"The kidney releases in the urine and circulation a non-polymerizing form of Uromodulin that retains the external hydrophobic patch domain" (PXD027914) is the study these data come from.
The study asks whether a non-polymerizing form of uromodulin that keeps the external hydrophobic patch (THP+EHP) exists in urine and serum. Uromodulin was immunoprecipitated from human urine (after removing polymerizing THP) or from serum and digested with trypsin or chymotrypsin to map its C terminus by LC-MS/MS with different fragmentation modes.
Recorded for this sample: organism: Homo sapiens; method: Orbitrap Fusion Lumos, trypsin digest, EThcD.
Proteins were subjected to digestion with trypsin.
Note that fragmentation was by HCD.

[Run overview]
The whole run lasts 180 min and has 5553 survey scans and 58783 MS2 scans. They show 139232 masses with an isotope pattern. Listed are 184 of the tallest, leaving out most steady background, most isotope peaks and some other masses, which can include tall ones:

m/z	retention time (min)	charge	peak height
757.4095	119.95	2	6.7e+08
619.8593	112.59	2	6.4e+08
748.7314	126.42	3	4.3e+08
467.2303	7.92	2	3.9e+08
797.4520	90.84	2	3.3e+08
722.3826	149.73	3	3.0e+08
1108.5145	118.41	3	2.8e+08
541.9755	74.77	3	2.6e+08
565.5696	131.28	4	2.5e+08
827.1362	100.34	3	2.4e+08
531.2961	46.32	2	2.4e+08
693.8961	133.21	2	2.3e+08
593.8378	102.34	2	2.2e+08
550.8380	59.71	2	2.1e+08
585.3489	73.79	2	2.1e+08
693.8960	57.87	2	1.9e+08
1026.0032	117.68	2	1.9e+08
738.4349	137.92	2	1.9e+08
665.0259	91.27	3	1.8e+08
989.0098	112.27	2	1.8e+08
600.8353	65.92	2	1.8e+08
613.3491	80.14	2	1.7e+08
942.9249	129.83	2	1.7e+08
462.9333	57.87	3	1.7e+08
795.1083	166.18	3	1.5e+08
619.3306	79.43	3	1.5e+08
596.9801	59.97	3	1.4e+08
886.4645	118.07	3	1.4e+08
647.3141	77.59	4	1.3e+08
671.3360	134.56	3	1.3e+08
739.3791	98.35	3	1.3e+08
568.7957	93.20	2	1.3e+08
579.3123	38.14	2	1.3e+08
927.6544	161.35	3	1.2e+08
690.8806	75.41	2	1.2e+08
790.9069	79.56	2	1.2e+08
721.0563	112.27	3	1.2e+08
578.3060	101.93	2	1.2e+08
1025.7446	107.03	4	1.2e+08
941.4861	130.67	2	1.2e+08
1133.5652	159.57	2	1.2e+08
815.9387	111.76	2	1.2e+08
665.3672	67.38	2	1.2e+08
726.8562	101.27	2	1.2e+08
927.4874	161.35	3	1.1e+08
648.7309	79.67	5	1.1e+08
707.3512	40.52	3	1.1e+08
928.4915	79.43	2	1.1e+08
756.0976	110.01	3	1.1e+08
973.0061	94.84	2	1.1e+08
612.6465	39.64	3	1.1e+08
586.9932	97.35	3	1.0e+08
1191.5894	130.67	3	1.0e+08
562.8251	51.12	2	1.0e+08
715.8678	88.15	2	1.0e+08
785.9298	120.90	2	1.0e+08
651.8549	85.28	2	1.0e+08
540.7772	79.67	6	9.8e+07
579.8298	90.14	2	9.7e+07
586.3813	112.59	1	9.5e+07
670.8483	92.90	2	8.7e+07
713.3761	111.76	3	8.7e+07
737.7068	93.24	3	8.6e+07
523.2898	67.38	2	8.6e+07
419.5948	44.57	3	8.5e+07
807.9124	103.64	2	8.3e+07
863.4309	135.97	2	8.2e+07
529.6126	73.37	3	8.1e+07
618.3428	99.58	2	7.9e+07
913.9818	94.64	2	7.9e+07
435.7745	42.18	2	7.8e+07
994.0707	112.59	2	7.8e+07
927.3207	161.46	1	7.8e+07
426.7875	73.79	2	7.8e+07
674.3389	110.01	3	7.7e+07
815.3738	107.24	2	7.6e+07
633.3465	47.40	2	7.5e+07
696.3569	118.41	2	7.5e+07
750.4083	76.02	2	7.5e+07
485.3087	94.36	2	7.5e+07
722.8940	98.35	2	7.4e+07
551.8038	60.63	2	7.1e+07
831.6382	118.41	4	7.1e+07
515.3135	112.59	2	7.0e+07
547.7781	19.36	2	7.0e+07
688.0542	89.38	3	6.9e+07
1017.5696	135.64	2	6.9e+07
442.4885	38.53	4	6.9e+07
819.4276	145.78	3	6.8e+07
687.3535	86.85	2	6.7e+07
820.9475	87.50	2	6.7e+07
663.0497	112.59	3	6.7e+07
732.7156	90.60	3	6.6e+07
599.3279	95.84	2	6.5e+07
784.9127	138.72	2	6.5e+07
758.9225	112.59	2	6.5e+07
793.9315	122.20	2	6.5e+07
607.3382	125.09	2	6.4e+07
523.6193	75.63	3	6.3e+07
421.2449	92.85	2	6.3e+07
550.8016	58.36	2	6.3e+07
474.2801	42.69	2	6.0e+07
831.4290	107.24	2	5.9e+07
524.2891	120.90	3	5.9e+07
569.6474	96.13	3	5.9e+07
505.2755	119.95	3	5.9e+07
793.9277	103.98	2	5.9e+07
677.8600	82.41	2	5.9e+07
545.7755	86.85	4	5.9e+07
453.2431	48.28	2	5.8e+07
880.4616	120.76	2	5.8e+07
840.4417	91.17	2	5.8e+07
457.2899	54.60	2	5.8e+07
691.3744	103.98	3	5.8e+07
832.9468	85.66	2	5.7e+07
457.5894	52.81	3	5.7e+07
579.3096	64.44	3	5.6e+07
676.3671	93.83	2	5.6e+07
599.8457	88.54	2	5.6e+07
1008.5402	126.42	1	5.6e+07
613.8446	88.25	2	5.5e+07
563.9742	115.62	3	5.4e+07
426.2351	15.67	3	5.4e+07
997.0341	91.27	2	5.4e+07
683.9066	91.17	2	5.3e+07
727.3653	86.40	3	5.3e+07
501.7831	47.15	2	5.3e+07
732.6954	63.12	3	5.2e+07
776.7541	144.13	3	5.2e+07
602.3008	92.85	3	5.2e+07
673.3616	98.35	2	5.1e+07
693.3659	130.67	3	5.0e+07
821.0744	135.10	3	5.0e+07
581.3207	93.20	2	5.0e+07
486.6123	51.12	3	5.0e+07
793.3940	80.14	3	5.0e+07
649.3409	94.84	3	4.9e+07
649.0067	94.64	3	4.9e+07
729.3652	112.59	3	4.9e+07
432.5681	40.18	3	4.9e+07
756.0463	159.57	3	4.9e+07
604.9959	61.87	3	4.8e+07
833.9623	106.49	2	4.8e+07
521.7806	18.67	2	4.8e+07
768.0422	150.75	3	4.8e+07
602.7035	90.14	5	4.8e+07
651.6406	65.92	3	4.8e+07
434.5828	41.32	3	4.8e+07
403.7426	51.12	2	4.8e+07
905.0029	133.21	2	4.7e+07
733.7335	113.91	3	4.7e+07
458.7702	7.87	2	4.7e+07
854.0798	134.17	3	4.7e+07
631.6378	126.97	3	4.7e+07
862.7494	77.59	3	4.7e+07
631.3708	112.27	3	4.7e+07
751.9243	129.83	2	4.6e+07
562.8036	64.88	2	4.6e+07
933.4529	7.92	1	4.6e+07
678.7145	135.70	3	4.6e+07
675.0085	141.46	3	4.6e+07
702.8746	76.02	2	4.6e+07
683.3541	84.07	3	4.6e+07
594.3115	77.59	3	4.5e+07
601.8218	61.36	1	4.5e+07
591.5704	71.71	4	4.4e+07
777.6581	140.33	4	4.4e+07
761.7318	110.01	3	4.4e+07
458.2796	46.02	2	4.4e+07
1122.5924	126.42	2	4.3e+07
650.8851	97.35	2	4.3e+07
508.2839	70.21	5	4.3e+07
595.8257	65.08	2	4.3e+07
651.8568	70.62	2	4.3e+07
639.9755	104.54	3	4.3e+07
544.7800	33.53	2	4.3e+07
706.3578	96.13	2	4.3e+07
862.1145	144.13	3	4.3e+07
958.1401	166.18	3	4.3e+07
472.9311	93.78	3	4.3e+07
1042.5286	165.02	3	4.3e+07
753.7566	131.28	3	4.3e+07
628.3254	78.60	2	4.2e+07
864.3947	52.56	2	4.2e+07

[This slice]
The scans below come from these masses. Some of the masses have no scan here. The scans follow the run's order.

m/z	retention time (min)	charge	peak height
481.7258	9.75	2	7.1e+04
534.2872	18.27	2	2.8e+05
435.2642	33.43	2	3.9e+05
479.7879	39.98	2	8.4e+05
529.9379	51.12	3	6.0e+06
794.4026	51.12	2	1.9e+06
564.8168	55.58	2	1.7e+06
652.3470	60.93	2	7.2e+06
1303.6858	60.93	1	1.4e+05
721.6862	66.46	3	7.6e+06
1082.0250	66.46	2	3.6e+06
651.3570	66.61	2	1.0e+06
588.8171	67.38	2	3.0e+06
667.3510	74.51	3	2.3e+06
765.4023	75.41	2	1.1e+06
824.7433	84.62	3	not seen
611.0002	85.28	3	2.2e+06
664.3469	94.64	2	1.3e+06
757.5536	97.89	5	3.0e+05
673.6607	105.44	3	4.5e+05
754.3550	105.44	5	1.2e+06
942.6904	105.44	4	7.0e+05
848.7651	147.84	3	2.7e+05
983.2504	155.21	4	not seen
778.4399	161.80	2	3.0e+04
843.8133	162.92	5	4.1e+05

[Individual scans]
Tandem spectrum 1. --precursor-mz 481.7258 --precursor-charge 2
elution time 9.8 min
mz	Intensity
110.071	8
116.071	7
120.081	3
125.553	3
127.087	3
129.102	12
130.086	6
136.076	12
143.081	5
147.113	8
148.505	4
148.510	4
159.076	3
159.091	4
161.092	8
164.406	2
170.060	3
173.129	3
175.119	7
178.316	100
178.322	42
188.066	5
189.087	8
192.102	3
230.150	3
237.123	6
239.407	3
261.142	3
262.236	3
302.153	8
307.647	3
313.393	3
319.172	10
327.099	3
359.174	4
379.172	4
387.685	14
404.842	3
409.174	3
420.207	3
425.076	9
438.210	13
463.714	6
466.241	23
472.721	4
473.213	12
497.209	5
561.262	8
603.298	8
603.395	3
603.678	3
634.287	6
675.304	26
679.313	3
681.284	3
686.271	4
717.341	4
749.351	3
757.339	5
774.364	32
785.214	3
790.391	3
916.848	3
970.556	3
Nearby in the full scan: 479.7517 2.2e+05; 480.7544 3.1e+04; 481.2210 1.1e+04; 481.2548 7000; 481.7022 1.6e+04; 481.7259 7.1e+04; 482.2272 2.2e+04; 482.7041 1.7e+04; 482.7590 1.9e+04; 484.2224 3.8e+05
Peptide call: STGNHFGSR
Match confidence: confident, 99%
Assignments: {"110.071": "imm. H", "120.081": "imm. F", "161.092": "a2", "175.119": "y1", "189.087": "b2", "302.153": "y5^2", "319.172": "y3", "359.174": "y6^2", "379.172": "y7-NH3^2", "387.685": "y7^2", "438.210": "y8^2", "466.241": "y4", "472.721": "precursor-H2O^2", "473.213": "precursor-NH3^2", "497.209": "b5", "603.298": "y5", "717.341": "y6", "757.339": "y7-NH3", "774.364": "y7"}

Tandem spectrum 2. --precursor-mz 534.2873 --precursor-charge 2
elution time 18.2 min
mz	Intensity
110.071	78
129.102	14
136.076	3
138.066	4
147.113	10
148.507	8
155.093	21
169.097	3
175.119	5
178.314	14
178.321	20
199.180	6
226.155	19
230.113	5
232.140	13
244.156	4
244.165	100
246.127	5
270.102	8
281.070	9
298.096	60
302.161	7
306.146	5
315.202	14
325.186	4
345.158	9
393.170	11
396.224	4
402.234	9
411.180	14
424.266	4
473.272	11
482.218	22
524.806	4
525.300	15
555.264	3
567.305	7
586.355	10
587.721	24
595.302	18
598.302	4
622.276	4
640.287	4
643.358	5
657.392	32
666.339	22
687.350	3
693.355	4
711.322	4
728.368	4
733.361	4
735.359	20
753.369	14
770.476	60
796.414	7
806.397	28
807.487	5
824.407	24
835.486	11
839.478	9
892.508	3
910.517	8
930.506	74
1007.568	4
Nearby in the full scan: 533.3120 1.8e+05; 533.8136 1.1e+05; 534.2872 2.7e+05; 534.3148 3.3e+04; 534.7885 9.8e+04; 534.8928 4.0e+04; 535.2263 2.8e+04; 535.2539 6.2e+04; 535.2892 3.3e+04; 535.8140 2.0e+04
Peptide call: HC[+57.0215]LAIASAPK
Match confidence: confident, 99%
Assignments: {"110.071": "imm. H", "129.102": "y1-H2O", "147.113": "y1", "169.097": "int AP", "226.155": "y2-H2O", "230.113": "int ASA", "244.165": "y2", "270.102": "a2", "298.096": "b2", "315.202": "y3", "345.158": "int C[+57.0215]LA", "393.170": "b3-H2O", "402.234": "y4", "411.180": "b3", "473.272": "y5", "482.218": "b4", "567.305": "a5", "586.355": "y6", "595.302": "b5", "657.392": "y7", "666.339": "b6", "735.359": "b7-H2O", "753.369": "b7", "770.476": "y8", "796.414": "a8", "806.397": "b8-H2O", "824.407": "b8", "930.506": "y9"}

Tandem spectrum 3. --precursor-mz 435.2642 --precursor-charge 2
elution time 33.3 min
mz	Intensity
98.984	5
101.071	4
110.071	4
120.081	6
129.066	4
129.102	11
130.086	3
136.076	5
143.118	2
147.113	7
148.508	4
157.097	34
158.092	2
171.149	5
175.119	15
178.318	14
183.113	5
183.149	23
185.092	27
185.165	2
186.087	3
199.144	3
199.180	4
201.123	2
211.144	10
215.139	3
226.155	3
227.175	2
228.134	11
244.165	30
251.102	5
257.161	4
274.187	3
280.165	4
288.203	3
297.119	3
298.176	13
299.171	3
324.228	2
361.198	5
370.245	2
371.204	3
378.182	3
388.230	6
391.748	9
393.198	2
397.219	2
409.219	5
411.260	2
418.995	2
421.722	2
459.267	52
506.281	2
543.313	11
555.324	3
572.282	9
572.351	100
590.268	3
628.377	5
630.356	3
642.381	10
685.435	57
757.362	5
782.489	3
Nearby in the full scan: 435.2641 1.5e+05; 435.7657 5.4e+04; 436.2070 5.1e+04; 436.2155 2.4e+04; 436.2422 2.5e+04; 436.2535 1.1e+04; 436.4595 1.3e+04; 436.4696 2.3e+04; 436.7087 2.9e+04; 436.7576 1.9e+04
Peptide call: SPILANVR
Match confidence: confident, 99%
Assignments: {"157.097": "a2", "158.092": "y1-NH3", "175.119": "y1", "183.149": "int PI-CO", "185.092": "b2", "186.087": "int AN", "199.180": "int IL-CO", "211.144": "int PI", "227.175": "int IL", "257.161": "y2-NH3", "274.187": "y2", "280.165": "b3-H2O", "298.176": "b3", "299.171": "int LAN", "324.228": "int PIL", "371.204": "y3-NH3", "388.230": "y3", "391.748": "y7^2", "411.260": "b4", "459.267": "y4", "555.324": "y5-NH3", "572.351": "y5", "685.435": "y6", "782.489": "y7"}

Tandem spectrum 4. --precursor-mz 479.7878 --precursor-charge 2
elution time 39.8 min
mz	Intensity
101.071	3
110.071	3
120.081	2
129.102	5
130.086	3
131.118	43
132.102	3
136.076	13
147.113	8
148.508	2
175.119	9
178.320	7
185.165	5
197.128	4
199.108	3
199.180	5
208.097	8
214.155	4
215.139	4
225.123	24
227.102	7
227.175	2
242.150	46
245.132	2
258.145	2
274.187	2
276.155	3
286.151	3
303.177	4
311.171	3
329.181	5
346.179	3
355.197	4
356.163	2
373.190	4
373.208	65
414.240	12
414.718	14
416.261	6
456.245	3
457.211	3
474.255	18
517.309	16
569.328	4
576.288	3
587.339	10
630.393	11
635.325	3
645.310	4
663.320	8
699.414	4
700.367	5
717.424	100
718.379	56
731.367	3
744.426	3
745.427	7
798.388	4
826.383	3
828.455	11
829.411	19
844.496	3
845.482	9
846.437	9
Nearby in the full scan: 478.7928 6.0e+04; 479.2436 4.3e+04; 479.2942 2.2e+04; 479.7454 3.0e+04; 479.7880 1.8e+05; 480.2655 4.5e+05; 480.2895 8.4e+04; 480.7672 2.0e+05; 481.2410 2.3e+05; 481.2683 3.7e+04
Peptide call: LQSLTLQR
Match confidence: confident, 99%
Assignments: {"101.071": "imm. Q", "175.119": "y1", "214.155": "a2", "225.123": "b2-NH3", "242.150": "b2", "286.151": "y2-NH3", "303.177": "y2", "311.171": "b3-H2O", "329.181": "b3", "414.240": "y7-H2O^2", "416.261": "y3", "517.309": "y4", "630.393": "y5", "699.414": "y6-H2O", "717.424": "y6", "828.455": "y7-NH3", "845.482": "y7"}
Probable second peptide in the scan: LQMLTPEK, 2+, precursor 480.27. Ions: y1 147.113, y2 276.155, b3 373.190, y3 373.208, y4 474.255, y5 587.339, y6 718.379, y7 846.437

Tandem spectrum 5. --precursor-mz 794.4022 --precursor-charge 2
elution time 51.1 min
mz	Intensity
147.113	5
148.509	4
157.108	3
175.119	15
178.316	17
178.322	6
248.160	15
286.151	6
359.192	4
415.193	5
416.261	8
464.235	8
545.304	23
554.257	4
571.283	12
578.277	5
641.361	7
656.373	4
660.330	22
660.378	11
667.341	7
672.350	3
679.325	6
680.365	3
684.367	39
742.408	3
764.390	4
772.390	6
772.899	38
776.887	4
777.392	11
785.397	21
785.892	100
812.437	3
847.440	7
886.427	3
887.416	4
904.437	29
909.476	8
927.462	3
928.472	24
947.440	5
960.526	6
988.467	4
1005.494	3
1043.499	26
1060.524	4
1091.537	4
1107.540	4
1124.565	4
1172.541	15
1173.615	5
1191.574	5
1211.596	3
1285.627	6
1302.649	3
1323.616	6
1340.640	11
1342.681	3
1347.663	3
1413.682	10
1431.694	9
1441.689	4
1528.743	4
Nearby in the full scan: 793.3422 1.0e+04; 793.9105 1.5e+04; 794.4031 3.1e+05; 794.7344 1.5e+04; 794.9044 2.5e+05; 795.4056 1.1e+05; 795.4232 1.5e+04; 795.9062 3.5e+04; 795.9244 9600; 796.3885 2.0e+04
Peptide call: REELLTADDELQR
Match confidence: confident, 99%
Assignments: {"157.108": "y1-H2O", "175.119": "y1", "286.151": "b2", "415.193": "b3", "416.261": "y3", "545.304": "y4", "641.361": "b5", "660.330": "y5", "742.408": "b6", "785.397": "precursor-H2O^2", "785.892": "precursor-NH3^2", "928.472": "b8", "947.440": "y8", "1043.499": "b9", "1060.524": "y9", "1172.541": "b10", "1173.615": "y10", "1285.627": "b11", "1302.649": "y11", "1413.682": "b12", "1431.694": "y12"}

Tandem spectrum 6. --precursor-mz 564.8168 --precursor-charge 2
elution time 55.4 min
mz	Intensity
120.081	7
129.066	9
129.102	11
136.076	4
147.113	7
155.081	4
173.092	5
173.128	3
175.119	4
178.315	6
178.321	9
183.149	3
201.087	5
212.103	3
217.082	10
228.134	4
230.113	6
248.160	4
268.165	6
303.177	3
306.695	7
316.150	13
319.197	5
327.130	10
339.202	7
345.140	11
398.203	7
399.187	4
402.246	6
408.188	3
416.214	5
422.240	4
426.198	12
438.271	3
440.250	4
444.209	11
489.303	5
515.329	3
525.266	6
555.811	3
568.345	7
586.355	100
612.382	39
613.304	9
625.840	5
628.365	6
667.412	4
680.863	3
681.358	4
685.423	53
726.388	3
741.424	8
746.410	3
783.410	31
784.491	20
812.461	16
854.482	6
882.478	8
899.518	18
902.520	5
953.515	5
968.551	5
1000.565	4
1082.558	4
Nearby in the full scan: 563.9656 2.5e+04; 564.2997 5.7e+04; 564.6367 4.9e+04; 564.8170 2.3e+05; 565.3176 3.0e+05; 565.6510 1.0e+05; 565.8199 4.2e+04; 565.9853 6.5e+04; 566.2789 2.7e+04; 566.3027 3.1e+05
Peptide call: GATDVVPGLATK
Match confidence: confident, 99%
Assignments: {"129.066": "b2", "129.102": "y1-H2O", "147.113": "y1", "155.081": "int PG", "173.092": "int AT", "212.103": "b3-H2O", "217.082": "int TD", "230.113": "b3", "248.160": "y2", "268.165": "int PGL", "316.150": "int TDV", "319.197": "y3", "327.130": "b4-H2O", "339.202": "int PGLA", "345.140": "b4", "416.214": "a5", "426.198": "b5-H2O", "440.250": "int PGLAT", "444.209": "b5", "489.303": "y5", "525.266": "b6-H2O", "555.811": "precursor-H2O^2", "568.345": "y6-H2O", "586.355": "y6", "667.412": "y7-H2O", "685.423": "y7", "784.491": "y8", "899.518": "y9", "1000.565": "y10"}
Probable second peptide in the scan: NRVNELGVAEPIVQR, 3+, precursor 565.32. Ions: y1 175.119, y2 303.177, y3 402.246, y4 515.329, y5 612.382, b5 613.304, b6 726.388, y6 741.424, b7 783.410, y7 812.461, b8 882.478, b9 953.515, y9 968.551, b10 1082.558

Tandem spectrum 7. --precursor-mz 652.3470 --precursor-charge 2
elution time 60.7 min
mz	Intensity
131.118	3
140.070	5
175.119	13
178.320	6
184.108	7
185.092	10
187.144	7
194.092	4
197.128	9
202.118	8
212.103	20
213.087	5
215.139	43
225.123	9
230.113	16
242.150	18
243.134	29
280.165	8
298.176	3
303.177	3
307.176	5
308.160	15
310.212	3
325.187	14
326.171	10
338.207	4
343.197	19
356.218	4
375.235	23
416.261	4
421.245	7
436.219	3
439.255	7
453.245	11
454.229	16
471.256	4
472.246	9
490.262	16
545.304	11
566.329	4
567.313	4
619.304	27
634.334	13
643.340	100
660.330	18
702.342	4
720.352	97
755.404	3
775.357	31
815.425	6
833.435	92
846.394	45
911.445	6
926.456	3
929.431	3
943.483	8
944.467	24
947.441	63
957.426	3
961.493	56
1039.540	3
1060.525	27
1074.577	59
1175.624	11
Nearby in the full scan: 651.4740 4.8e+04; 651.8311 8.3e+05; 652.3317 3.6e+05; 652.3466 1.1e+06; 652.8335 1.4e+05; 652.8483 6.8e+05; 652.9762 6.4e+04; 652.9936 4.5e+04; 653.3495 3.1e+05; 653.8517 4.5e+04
Peptide call: QTLQLTEDSLR
Match confidence: confident, 99%
Assignments: {"175.119": "y1", "187.144": "int TL-CO", "197.128": "int TL-H2O", "202.118": "a2", "212.103": "b2-H2O", "213.087": "b2-NH3", "215.139": "int TL", "230.113": "b2", "242.150": "int LQ", "325.187": "b3-H2O", "326.171": "b3-NH3", "343.197": "b3", "375.235": "y3", "453.245": "b4-H2O", "454.229": "b4-NH3", "471.256": "b4", "472.246": "y4-H2O", "490.262": "y4", "566.329": "b5-H2O", "567.313": "b5-NH3", "619.304": "y5", "643.340": "precursor-H2O^2", "702.342": "y6-H2O", "720.352": "y6", "815.425": "y7-H2O", "833.435": "y7", "911.445": "b8-H2O", "943.483": "y8-H2O", "944.467": "y8-NH3", "961.493": "y8", "1074.577": "y9", "1175.624": "y10"}

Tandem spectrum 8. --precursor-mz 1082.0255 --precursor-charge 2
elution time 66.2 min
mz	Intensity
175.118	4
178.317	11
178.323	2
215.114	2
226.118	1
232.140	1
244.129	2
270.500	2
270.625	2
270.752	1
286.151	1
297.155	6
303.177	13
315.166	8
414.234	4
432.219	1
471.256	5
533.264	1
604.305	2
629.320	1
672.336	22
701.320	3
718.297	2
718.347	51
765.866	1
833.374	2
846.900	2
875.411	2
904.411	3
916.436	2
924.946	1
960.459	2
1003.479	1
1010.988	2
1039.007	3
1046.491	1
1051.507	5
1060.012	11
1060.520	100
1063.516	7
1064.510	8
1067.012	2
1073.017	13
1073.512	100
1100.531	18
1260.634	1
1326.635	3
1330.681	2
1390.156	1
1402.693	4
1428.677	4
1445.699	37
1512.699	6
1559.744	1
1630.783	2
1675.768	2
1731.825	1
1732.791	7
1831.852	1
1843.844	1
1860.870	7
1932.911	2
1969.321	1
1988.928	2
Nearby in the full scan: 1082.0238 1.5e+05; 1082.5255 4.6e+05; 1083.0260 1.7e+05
Peptide call: VQSVGYGESRPVADNATEAGR
Match confidence: confident, 99%
Assignments: {"175.118": "y1", "215.114": "y2-NH3", "226.118": "int SVG-H2O", "232.140": "y2", "244.129": "int SVG", "286.151": "y3-NH3", "297.155": "b3-H2O", "303.177": "y3", "315.166": "b3", "414.234": "b4", "432.219": "y4", "471.256": "b5", "533.264": "y5", "604.305": "y6", "672.336": "y13^2", "701.320": "y7-NH3", "718.347": "y7", "833.374": "y8", "846.900": "y16^2", "875.411": "y17^2", "904.411": "y9", "916.436": "y18-NH3^2", "924.946": "y18^2", "1003.479": "y10", "1046.491": "b10-NH3", "1063.516": "b10", "1064.510": "b10 isotope", "1073.017": "precursor-H2O^2", "1073.512": "precursor-NH3^2", "1100.531": "y11", "1326.635": "y13-NH3", "1330.681": "b13", "1428.677": "b14-NH3", "1445.699": "b14", "1512.699": "y15-NH3", "1559.744": "b15", "1630.783": "b16", "1675.768": "y16-NH3", "1731.825": "b17", "1732.791": "y17-NH3", "1831.852": "y18-NH3", "1843.844": "b18-NH3", "1860.870": "b18", "1988.928": "b20"}

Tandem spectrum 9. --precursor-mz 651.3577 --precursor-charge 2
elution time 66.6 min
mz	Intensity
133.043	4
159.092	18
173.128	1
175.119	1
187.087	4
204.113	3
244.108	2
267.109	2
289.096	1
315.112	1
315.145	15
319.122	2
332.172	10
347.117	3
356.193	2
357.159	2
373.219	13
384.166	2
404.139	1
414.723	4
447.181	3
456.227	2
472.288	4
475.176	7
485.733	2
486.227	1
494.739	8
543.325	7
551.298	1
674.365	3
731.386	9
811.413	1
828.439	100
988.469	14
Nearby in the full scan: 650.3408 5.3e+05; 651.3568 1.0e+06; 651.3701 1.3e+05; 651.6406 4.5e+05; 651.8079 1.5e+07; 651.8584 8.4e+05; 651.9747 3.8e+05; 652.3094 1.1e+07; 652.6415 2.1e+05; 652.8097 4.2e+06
Peptide call: SIIEDIDKVGGR
Match confidence: tentative, 60%
Assignments: {"173.128": "a2", "175.119": "y1", "551.298": "y10^2"}

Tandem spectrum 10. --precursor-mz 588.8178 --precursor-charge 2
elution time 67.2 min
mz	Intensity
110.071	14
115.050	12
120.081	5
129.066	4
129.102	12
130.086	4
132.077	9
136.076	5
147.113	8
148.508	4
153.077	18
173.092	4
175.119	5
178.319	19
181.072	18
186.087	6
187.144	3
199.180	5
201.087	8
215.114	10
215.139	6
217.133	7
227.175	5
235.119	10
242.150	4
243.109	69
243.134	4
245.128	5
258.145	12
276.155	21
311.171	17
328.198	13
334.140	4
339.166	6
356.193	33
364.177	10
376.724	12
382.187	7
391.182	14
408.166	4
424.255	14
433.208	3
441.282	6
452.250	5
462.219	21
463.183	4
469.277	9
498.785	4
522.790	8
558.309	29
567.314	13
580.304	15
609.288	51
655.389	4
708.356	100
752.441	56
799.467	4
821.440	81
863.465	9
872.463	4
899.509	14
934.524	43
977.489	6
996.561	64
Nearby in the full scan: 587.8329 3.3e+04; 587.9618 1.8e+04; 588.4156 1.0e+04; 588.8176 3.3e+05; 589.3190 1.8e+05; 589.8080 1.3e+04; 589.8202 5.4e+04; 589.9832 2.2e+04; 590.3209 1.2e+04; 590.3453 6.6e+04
Peptide call: GGQLIVFADEK
Match confidence: confident, 99%
Assignments: {"115.050": "b2", "120.081": "imm. F", "129.102": "y1-H2O", "130.086": "y1-NH3", "147.113": "y1", "186.087": "int GQ", "199.180": "int LI-CO", "215.114": "a3", "227.175": "int LI", "242.150": "int QL", "243.109": "b3", "258.145": "y2-H2O", "276.155": "y2", "328.198": "a4", "334.140": "int FAD", "339.166": "b4-NH3", "356.193": "b4", "391.182": "y3", "433.208": "int VFAD", "441.282": "a5", "452.250": "b5-NH3", "462.219": "y4", "463.183": "int FADE", "469.277": "b5", "522.790": "y9-H2O^2", "580.304": "precursor-NH3^2", "609.288": "y5", "708.356": "y6", "821.440": "y7", "934.524": "y8"}

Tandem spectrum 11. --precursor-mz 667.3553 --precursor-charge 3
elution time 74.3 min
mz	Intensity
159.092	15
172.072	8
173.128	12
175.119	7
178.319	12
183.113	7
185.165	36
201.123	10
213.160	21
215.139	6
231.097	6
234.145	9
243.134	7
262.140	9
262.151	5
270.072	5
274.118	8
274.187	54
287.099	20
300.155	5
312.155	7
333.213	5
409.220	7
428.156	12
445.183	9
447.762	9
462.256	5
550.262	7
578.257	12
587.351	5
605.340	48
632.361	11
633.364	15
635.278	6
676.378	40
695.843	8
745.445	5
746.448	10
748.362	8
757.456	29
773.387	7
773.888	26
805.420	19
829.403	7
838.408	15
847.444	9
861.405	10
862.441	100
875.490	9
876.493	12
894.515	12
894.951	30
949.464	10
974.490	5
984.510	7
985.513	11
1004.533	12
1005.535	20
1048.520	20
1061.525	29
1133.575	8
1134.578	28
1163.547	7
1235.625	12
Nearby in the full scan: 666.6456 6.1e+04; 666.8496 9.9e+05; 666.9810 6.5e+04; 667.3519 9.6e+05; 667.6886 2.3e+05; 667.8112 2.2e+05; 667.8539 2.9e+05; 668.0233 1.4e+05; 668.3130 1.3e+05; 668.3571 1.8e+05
Peptide call: LVLEGVNYQHGQSLSIDK
Match confidence: fairly confident, 90%
Assignments: {"185.165": "a2", "213.160": "b2", "262.140": "y2", "462.256": "y4", "773.387": "y14^2", "847.444": "y8", "984.510": "y9"}
Probable second peptide in the scan: GNDWGEAPVFSR, 2+, precursor 667.81. Ions: b2 172.072, y1 175.119, y2 262.151, b3 287.099, y3 409.220, y5 605.340, y6 676.378, y7 805.420, y8 862.441, y9 1048.520, y10 1163.547

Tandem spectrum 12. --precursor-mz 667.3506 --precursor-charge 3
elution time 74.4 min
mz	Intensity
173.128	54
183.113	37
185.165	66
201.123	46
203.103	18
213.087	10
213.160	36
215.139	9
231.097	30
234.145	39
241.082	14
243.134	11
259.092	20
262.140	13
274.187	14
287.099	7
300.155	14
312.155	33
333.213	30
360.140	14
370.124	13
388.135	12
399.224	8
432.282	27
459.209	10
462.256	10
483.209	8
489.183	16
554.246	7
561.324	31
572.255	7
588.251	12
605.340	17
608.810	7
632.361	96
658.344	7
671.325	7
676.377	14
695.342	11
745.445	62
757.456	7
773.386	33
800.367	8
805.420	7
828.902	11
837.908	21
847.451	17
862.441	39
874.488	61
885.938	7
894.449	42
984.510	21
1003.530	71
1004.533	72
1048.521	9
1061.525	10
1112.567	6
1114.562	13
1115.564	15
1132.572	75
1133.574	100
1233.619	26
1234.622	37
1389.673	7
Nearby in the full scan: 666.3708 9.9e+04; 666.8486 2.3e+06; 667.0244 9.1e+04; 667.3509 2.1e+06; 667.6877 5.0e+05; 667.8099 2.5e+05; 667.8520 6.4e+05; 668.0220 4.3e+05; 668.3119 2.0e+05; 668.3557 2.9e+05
The same precursor as scan 11 and at about the same time. Shared peaks include scan 11's b2, y2, y4, y8, y9 and y14^2.
Peptide call: LVLEGVNYQHGQSLSIDK
Match confidence: confident, 99%
Assignments: {"185.165": "a2", "213.160": "b2", "262.140": "y2", "462.256": "y4", "695.342": "y12^2", "773.386": "y14^2", "828.902": "y15-H2O^2", "837.908": "y15^2", "847.451": "y8", "885.938": "y16-NH3^2", "894.449": "y16^2", "984.510": "y9", "1112.567": "y10", "1389.673": "y12"}
Probable second peptide in the scan: VTEEEIAEVVSK, 2+, precursor 666.85. Ions: b2 201.123, y2 234.145, y3 333.213, y4 432.282, b4 459.209, y5 561.324, b5 588.251, y6 632.361, y7 745.445, y8 874.488, y9 1003.530, y10 1132.572, y11 1233.619

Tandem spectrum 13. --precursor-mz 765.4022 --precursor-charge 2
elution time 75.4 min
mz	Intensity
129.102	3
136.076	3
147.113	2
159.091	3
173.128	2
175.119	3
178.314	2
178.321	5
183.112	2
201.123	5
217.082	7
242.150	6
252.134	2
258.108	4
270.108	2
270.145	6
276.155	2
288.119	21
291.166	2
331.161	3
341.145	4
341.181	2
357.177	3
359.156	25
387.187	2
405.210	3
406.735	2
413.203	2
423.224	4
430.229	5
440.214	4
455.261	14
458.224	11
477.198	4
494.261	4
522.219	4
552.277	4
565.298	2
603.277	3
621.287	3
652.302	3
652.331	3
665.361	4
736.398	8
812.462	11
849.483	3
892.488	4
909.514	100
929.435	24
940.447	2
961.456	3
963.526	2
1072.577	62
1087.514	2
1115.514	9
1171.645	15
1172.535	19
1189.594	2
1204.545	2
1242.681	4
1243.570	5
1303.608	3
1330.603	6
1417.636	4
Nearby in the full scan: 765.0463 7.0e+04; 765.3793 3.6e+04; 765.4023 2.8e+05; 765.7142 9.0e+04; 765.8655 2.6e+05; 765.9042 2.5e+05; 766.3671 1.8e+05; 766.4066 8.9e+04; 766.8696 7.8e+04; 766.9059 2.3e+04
Peptide call: TDAAVYPPQAVLER
Match confidence: confident, 99%
Assignments: {"136.076": "imm. Y", "175.119": "y1", "217.082": "b2", "242.150": "int AAV", "258.108": "int DAA", "270.108": "b3-H2O", "288.119": "b3", "331.161": "a4", "341.145": "b4-H2O", "357.177": "int DAAV", "359.156": "b4", "405.210": "int AAVY", "406.735": "y7^2", "430.229": "a5", "440.214": "b5-H2O", "455.261": "y8^2", "458.224": "b5", "603.277": "b6-H2O", "621.287": "b6", "812.462": "y7", "892.488": "y8-NH3", "909.514": "y8", "1072.577": "y9", "1171.645": "y10", "1242.681": "y11"}
Probable second peptide in the scan: LSSAGWYNSAAFEK, 2+, precursor 765.87. Ions: y1 147.113, b2 201.123, y2 276.155, y3 423.224, y4 494.261, y5 565.298, y6 652.331, y8 929.435, y9 1115.514, y10 1172.535, y11 1243.570, y12 1330.603, y13 1417.636

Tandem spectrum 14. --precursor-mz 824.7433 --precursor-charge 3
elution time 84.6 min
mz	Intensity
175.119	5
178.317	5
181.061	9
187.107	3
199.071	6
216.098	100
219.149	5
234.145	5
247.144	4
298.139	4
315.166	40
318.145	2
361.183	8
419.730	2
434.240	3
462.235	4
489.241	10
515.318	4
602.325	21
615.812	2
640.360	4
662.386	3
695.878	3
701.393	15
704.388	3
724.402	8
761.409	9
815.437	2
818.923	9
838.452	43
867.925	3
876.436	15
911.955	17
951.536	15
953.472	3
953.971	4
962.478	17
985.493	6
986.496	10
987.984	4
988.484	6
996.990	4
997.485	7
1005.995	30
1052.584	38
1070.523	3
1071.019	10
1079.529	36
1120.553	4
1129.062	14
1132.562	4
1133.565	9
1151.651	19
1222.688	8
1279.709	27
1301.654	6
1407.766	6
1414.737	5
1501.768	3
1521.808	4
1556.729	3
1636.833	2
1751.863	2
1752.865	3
Peptide call: SQVFSTADDNQGAVTIHVLQGER
Match confidence: confident, 99%
Assignments: {"175.119": "y1", "199.071": "b2-NH3", "216.098": "b2", "219.149": "int VF-CO", "247.144": "int VF", "298.139": "b3-NH3", "315.166": "b3", "361.183": "y3", "419.730": "y7^2", "434.240": "a4", "462.235": "b4", "489.241": "y4", "602.325": "y5", "640.360": "y12^2", "695.878": "y13-NH3^2", "701.393": "y6", "704.388": "y13^2", "761.409": "y14^2", "818.923": "y15^2", "838.452": "y7", "867.925": "y16-NH3^2", "876.436": "y16^2", "911.955": "y17^2", "951.536": "y8", "953.472": "y18-H2O^2", "953.971": "y18-NH3^2", "962.478": "y18^2", "996.990": "y19-H2O^2", "997.485": "y19-NH3^2", "1005.995": "y19^2", "1052.584": "y9", "1070.523": "y20-H2O^2", "1071.019": "y20-NH3^2", "1079.529": "y20^2", "1120.553": "y21-NH3^2", "1129.062": "y21^2", "1151.651": "y10", "1222.688": "y11", "1279.709": "y12", "1407.766": "y13", "1521.808": "y14", "1636.833": "y15", "1751.863": "y16", "1752.865": "y16 isotope"}

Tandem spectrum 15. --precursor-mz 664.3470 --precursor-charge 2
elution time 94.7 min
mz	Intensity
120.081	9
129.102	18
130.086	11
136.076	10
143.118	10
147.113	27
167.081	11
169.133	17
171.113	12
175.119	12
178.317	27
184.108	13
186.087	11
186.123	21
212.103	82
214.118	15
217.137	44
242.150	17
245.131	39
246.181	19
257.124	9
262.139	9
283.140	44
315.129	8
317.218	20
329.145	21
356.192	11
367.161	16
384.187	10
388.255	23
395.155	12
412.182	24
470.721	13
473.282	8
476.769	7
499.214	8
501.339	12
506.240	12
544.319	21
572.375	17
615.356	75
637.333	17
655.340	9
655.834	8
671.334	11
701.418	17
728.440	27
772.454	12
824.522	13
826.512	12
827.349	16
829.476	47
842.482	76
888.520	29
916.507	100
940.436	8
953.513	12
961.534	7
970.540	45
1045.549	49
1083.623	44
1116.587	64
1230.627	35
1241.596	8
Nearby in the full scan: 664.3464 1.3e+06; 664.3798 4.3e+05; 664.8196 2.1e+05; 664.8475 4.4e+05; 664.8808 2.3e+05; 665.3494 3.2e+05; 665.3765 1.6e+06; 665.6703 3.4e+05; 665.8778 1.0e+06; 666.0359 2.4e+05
Peptide call: PNAESGAEALAAVK
Match confidence: confident, 99%
Assignments: {"129.102": "y1-H2O", "130.086": "y1-NH3", "143.118": "int AV-CO", "147.113": "y1", "171.113": "int AV", "184.108": "a2", "186.087": "int NA", "212.103": "b2", "242.150": "int AAV", "246.181": "y2", "283.140": "b3", "315.129": "int NAE", "317.218": "y3", "329.145": "int GAEA", "384.187": "a4", "388.255": "y4", "395.155": "b4-NH3", "412.182": "b4", "499.214": "b5", "501.339": "y5", "572.375": "y6", "655.340": "precursor-H2O^2", "655.834": "precursor-NH3^2", "701.418": "y7", "772.454": "y8", "827.349": "b9", "829.476": "y9", "916.507": "y10", "940.436": "b10", "1045.549": "y11", "1116.587": "y12", "1230.627": "y13"}

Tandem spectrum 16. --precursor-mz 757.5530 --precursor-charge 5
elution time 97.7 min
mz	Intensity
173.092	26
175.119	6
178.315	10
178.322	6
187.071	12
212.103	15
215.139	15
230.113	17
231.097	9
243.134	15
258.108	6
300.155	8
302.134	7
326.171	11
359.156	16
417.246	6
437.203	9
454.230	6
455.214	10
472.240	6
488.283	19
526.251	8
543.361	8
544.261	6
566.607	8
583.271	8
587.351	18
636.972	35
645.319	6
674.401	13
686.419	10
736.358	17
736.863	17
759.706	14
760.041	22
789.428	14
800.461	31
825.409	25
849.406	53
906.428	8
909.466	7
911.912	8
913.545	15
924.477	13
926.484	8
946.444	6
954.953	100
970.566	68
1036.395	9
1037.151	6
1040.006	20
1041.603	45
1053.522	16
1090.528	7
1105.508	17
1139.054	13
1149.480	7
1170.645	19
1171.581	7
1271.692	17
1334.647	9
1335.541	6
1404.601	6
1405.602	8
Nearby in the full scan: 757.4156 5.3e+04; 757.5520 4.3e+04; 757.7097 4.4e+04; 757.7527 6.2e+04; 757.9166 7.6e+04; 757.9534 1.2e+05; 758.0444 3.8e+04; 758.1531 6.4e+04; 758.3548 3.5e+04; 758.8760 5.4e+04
Peptide call: TAGELGMTNSHFM[+15.9949]NPTGLPNPEHYSSAHDMAILAR
Match confidence: tentative, 55%
Competing matches: TAGELGM[+15.9949]TNSHFMNPTGLPNPEHYSSAHDMAILAR, tentative, 45%
Assignments, assuming the first: {"173.092": "b2", "175.119": "y1", "187.071": "int GE", "212.103": "b3-H2O", "215.139": "int EL-CO", "230.113": "b3", "243.134": "int EL", "258.108": "int AGE", "300.155": "int GEL", "359.156": "b4", "454.230": "b5-H2O", "472.240": "b5", "543.361": "y5", "566.607": "y15^3", "636.972": "y17^3", "674.401": "y6", "736.358": "y13^2", "736.863": "y13^2 isotope", "759.706": "y21^3", "760.041": "y21^3 isotope", "789.428": "y7", "849.406": "y15^2", "906.428": "y16^2", "909.466": "y8-NH3", "926.484": "y8", "946.444": "y17-NH3^2", "954.953": "y17^2", "1040.006": "y19^2", "1090.528": "y20^2", "1139.054": "y21^2", "1171.581": "y11", "1334.647": "y12"}
Probable second peptide in the scan: TQVTNTPYEALEVGQTASFSK, 3+, precursor 757.71. Ions: b6 645.319, y8 825.409, y9 924.477, y10 1053.522, b10 1105.508

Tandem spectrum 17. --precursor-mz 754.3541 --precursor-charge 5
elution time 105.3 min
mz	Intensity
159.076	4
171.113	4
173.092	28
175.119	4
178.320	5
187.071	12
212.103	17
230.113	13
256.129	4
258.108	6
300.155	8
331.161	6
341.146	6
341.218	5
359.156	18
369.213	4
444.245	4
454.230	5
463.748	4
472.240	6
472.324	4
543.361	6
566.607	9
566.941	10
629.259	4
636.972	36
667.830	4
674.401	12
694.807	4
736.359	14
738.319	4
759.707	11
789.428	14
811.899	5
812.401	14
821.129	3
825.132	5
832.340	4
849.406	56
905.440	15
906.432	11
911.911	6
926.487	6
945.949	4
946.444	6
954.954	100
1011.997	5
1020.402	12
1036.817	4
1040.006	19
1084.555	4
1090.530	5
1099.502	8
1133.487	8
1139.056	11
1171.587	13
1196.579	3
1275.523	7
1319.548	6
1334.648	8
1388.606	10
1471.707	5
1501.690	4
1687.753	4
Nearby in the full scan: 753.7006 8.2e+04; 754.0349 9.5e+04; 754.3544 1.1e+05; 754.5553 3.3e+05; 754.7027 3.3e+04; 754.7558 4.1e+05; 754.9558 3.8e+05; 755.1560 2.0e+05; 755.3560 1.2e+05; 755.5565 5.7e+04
Peptide call: TAGELGMTNSHFMNPTGLPNPEHYSSAHDMAILAR
Match confidence: confident, 99%
Assignments: {"159.076": "int TG", "171.113": "int LG", "173.092": "b2", "175.119": "y1", "187.071": "int GE", "212.103": "b3-H2O", "230.113": "b3", "256.129": "int PTG", "258.108": "int AGE", "300.155": "int GEL", "331.161": "a4", "341.146": "b4-H2O", "359.156": "b4", "369.213": "int PTGL", "444.245": "a5", "454.230": "b5-H2O", "463.748": "y8^2", "472.240": "b5", "472.324": "y4", "543.361": "y5", "566.607": "y15^3", "566.941": "y15^3 isotope", "636.972": "y17^3", "667.830": "y12^2", "674.401": "y6", "736.359": "y13^2", "738.319": "int PNPEHY", "759.707": "y21^3", "789.428": "y7", "849.406": "y15^2", "906.432": "y16^2", "926.487": "y8", "945.949": "y17-H2O^2", "946.444": "y17-NH3^2", "954.954": "y17^2", "1036.817": "y28^3", "1040.006": "y19^2", "1084.555": "y10", "1090.530": "y20^2", "1139.056": "y21^2", "1171.587": "y11", "1334.648": "y12", "1471.707": "y13"}

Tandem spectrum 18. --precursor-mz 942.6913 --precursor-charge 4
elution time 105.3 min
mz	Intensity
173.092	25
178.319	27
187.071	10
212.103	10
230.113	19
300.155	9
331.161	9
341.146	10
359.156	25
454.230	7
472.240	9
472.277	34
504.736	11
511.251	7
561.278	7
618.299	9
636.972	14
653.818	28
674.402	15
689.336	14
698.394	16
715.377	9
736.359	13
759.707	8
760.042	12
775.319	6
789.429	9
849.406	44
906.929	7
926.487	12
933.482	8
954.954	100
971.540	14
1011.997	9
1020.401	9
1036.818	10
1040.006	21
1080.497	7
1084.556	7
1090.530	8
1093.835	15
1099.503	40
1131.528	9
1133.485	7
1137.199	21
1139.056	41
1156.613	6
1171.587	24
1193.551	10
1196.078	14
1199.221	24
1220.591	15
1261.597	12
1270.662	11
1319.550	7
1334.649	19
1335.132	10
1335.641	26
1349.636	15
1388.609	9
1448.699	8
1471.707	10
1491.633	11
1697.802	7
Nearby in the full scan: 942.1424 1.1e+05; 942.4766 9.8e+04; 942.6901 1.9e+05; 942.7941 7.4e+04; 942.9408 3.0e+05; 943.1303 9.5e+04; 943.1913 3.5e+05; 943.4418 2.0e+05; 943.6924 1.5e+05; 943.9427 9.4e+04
Same neutral mass as scan 17, at another charge and at about the same time. Shared peaks include scan 17's y15^2, y17^2, y17^3, y19^2, y20^2, y21^2, y21^3 and y28^3.
Peptide call: TAGELGMTNSHFMNPTGLPNPEHYSSAHDMAILAR
Match confidence: confident, 99%
Assignments: {"173.092": "b2", "187.071": "int GE", "212.103": "b3-H2O", "230.113": "b3", "300.155": "int GEL", "331.161": "a4", "341.146": "b4-H2O", "359.156": "b4", "454.230": "b5-H2O", "472.240": "b5", "511.251": "b6-H2O", "636.972": "y17^3", "674.402": "y6", "736.359": "y13^2", "759.707": "y21^3", "760.042": "y21^3 isotope", "789.429": "y7", "849.406": "y15^2", "926.487": "y8", "954.954": "y17^2", "1036.818": "y28^3", "1040.006": "y19^2", "1080.497": "y29^3", "1084.556": "y10", "1090.530": "y20^2", "1137.199": "y31^3", "1139.056": "y21^2", "1171.587": "y11", "1196.078": "y22^2", "1199.221": "y33^3", "1261.597": "y23^2", "1334.649": "y12", "1335.132": "y24^2", "1335.641": "y24^2 isotope", "1471.707": "y13", "1491.633": "b14", "1697.802": "y15"}

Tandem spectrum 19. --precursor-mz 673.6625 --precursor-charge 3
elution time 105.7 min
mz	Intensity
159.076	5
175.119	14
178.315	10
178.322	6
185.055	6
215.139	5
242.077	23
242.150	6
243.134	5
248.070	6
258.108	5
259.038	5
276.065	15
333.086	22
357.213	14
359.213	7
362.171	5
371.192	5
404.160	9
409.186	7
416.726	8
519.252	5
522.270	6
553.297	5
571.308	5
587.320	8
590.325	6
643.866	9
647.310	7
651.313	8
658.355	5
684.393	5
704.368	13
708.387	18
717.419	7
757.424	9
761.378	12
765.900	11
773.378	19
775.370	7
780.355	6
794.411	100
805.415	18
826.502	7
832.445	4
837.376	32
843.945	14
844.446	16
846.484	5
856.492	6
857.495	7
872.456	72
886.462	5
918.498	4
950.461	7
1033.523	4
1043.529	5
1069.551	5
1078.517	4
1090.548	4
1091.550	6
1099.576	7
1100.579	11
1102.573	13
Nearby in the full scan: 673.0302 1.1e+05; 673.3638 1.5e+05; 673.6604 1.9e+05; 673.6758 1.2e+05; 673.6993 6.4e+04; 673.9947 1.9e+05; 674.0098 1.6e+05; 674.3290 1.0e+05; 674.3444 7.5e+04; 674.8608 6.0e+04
Peptide call: DC[+57.0215]GVGDELLLDDGRVVMR
Match confidence: confident, 99%
Assignments: {"175.119": "y1", "248.070": "a2", "276.065": "b2", "333.086": "b3", "359.213": "y6^2", "416.726": "y7^2", "522.270": "y9-NH3^2", "587.320": "y10^2", "643.866": "y11^2", "708.387": "y12^2", "717.419": "y6", "765.900": "y13^2", "794.411": "y14^2", "832.445": "y7", "843.945": "y15^2", "844.446": "y15^2 isotope", "872.456": "y16^2", "1043.529": "y9-NH3"}
Probable second peptide in the scan: LEQSLIQEGALGEELSM[+15.9949]R, 3+, precursor 673.67. Ions: b2 243.134, b3 371.192, y3 409.186, b5 571.308, y5 651.313, b6 684.393, y6 780.355, y7 837.376, y8 950.461, b10 1069.551, y10 1078.517

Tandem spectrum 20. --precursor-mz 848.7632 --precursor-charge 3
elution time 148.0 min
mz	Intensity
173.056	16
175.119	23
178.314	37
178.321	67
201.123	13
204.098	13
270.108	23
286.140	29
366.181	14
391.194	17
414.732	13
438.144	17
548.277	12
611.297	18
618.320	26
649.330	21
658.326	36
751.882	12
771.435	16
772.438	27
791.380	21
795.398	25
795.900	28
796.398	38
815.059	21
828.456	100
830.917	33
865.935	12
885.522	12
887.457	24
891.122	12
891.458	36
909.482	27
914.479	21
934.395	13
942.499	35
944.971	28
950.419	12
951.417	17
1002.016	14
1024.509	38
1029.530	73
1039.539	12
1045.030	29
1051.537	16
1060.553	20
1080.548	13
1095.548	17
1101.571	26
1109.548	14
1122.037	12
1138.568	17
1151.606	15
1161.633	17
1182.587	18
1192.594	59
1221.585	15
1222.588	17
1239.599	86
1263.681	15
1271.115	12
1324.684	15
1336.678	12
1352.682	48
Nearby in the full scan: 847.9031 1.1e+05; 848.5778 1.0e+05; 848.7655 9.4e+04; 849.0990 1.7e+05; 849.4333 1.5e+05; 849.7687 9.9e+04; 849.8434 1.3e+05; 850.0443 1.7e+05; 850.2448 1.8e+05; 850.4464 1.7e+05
Peptide call: RTLYDFIDASGLYSNPINLTDR
Match confidence: confident, 99%
Assignments: {"175.119": "y1", "391.194": "y3", "414.732": "y7^2", "548.277": "b9^2", "611.297": "b11-H2O^2", "618.320": "y5", "649.330": "b5", "751.882": "y14-H2O^2", "796.398": "b6", "828.456": "y7", "865.935": "y16-H2O^2", "909.482": "b7", "942.499": "y8", "1024.509": "b8", "1029.530": "y9", "1095.548": "b9", "1182.587": "b10", "1192.594": "y10", "1221.585": "b11-H2O", "1222.588": "b11-H2O isotope", "1239.599": "b11", "1324.684": "a12", "1352.682": "b12"}

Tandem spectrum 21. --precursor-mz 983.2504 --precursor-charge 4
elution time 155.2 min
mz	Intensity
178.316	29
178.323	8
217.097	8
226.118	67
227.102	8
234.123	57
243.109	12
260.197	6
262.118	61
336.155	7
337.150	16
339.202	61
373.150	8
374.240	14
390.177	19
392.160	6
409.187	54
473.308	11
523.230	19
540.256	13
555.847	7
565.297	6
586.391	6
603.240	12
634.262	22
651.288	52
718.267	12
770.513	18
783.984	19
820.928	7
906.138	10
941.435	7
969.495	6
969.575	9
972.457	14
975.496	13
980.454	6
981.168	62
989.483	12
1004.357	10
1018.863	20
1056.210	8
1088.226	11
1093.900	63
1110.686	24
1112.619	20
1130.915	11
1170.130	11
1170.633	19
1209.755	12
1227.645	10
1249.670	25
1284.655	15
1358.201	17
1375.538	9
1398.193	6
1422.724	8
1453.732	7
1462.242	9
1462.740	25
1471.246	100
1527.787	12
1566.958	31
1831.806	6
Peptide call: NFFNQPQLPEFNDDGNDENKPFLVKPDALLVNLK
Match confidence: confident, 99%
Assignments: {"226.118": "int QP", "227.102": "int PE", "234.123": "a2", "243.109": "int NQ", "260.197": "y2", "262.118": "b2", "339.202": "int PQL", "374.240": "y3", "390.177": "int FNQ", "392.160": "b3-NH3", "409.187": "b3", "473.308": "y4", "523.230": "b4", "555.847": "y10^2", "565.297": "int PQLPE", "586.391": "y5", "603.240": "int PEFND", "634.262": "b5-NH3", "651.288": "b5", "718.267": "int PEFNDD", "770.513": "y7", "783.984": "y14^2", "969.575": "y17^2", "972.457": "b8-NH3", "981.168": "y26^3", "989.483": "b8", "1018.863": "y27^3", "1093.900": "y29^3", "1110.686": "y10", "1112.619": "y20^2", "1170.130": "y21^2", "1170.633": "y21^2 isotope", "1209.755": "y11", "1227.645": "y22^2", "1358.201": "y24^2", "1422.724": "y25^2", "1462.242": "y26-H2O^2", "1462.740": "y26-NH3^2", "1471.246": "y26^2", "1527.787": "y27^2", "1566.958": "y14"}

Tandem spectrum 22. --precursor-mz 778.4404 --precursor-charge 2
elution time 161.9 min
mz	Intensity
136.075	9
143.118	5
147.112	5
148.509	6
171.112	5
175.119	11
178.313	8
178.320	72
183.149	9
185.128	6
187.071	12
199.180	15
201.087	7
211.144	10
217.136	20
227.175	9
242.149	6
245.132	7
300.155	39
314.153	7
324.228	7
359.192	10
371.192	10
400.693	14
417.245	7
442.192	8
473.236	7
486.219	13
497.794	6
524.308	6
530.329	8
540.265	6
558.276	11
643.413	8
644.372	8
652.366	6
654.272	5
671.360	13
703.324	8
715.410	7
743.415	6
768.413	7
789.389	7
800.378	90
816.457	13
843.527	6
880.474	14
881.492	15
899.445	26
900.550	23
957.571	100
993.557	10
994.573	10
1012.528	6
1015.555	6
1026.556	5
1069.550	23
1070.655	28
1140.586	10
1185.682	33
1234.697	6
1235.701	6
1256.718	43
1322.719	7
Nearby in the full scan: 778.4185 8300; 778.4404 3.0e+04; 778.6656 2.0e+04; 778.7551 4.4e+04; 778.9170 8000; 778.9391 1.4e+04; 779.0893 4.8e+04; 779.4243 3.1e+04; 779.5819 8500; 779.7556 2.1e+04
Peptide call: no reliable match

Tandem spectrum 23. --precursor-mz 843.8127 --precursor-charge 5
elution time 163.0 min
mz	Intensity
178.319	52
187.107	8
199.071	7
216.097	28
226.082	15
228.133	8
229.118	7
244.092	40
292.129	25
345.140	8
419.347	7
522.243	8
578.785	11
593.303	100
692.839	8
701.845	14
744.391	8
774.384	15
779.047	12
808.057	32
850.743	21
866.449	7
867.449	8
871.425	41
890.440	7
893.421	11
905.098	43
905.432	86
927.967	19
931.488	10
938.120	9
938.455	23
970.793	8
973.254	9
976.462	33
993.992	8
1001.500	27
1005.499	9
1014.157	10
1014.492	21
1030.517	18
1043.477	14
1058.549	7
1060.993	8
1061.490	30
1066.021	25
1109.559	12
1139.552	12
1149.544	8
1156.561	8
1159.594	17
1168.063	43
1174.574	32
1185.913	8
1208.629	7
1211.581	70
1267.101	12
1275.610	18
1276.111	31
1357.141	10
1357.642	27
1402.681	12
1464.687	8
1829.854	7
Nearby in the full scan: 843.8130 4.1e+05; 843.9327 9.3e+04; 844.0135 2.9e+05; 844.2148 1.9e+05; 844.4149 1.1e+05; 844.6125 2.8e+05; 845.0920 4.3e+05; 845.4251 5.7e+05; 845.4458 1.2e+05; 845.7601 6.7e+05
Peptide call: NETADKPFGTLIDVYQSGFEFIGHSMRPAPLSDPSSFR picked at isotope +1
Match confidence: confident, 98%
Assignments: {"216.097": "a2", "226.082": "b2-H2O", "229.118": "int ID", "244.092": "b2", "292.129": "int YQ", "345.140": "b3", "522.243": "b10-H2O^2", "578.785": "b11-H2O^2", "593.303": "y5", "692.839": "b13-H2O^2", "701.845": "b13^2", "774.384": "y14^2", "779.047": "y21^3", "808.057": "y22^3", "850.743": "y23^3", "871.425": "y16^2", "890.440": "y8-H2O", "905.098": "y24^3", "905.432": "y24^3 isotope", "927.967": "y17^2", "938.120": "y25^3", "938.455": "y25^3 isotope", "976.462": "y26^3", "1001.500": "y18^2", "1005.499": "y9", "1014.157": "y27^3", "1014.492": "b27^3", "1043.477": "b10-H2O", "1061.490": "b10", "1066.021": "y19^2", "1139.552": "y20^2", "1156.561": "b11-H2O", "1168.063": "y21^2", "1174.574": "b11", "1185.913": "y32^3", "1211.581": "y22^2", "1267.101": "y23-NH3^2", "1275.610": "y23^2", "1276.111": "y23^2 isotope", "1357.141": "y24^2", "1357.642": "y24^2 isotope", "1402.681": "b13"}

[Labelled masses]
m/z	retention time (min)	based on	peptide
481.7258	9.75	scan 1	STGNHFGSR
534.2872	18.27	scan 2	HC[+57.0215]LAIASAPK
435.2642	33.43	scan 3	SPILANVR
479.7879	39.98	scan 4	LQSLTLQR
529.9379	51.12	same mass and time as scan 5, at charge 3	REELLTADDELQR
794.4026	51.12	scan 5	REELLTADDELQR
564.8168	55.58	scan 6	GATDVVPGLATK
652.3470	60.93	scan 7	QTLQLTEDSLR
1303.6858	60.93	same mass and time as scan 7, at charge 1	QTLQLTEDSLR
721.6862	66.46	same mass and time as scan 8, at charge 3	VQSVGYGESRPVADNATEAGR
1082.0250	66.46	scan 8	VQSVGYGESRPVADNATEAGR
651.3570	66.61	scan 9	SIIEDIDKVGGR (uncertain)
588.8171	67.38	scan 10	GGQLIVFADEK
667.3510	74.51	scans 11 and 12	LVLEGVNYQHGQSLSIDK
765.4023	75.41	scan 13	TDAAVYPPQAVLER
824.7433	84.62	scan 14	SQVFSTADDNQGAVTIHVLQGER
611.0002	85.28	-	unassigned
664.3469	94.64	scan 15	PNAESGAEALAAVK
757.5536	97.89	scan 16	TAGELGMTNSHFM[+15.9949]NPTGLPNPEHYSSAHDMAILAR (site uncertain)
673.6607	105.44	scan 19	DC[+57.0215]GVGDELLLDDGRVVMR
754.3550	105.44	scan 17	TAGELGMTNSHFMNPTGLPNPEHYSSAHDMAILAR
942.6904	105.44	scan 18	TAGELGMTNSHFMNPTGLPNPEHYSSAHDMAILAR
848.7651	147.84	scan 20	RTLYDFIDASGLYSNPINLTDR
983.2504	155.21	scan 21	NFFNQPQLPEFNDDGNDENKPFLVKPDALLVNLK
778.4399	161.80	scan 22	unassigned
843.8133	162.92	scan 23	NETADKPFGTLIDVYQSGFEFIGHSMRPAPLSDPSSFR picked at isotope +1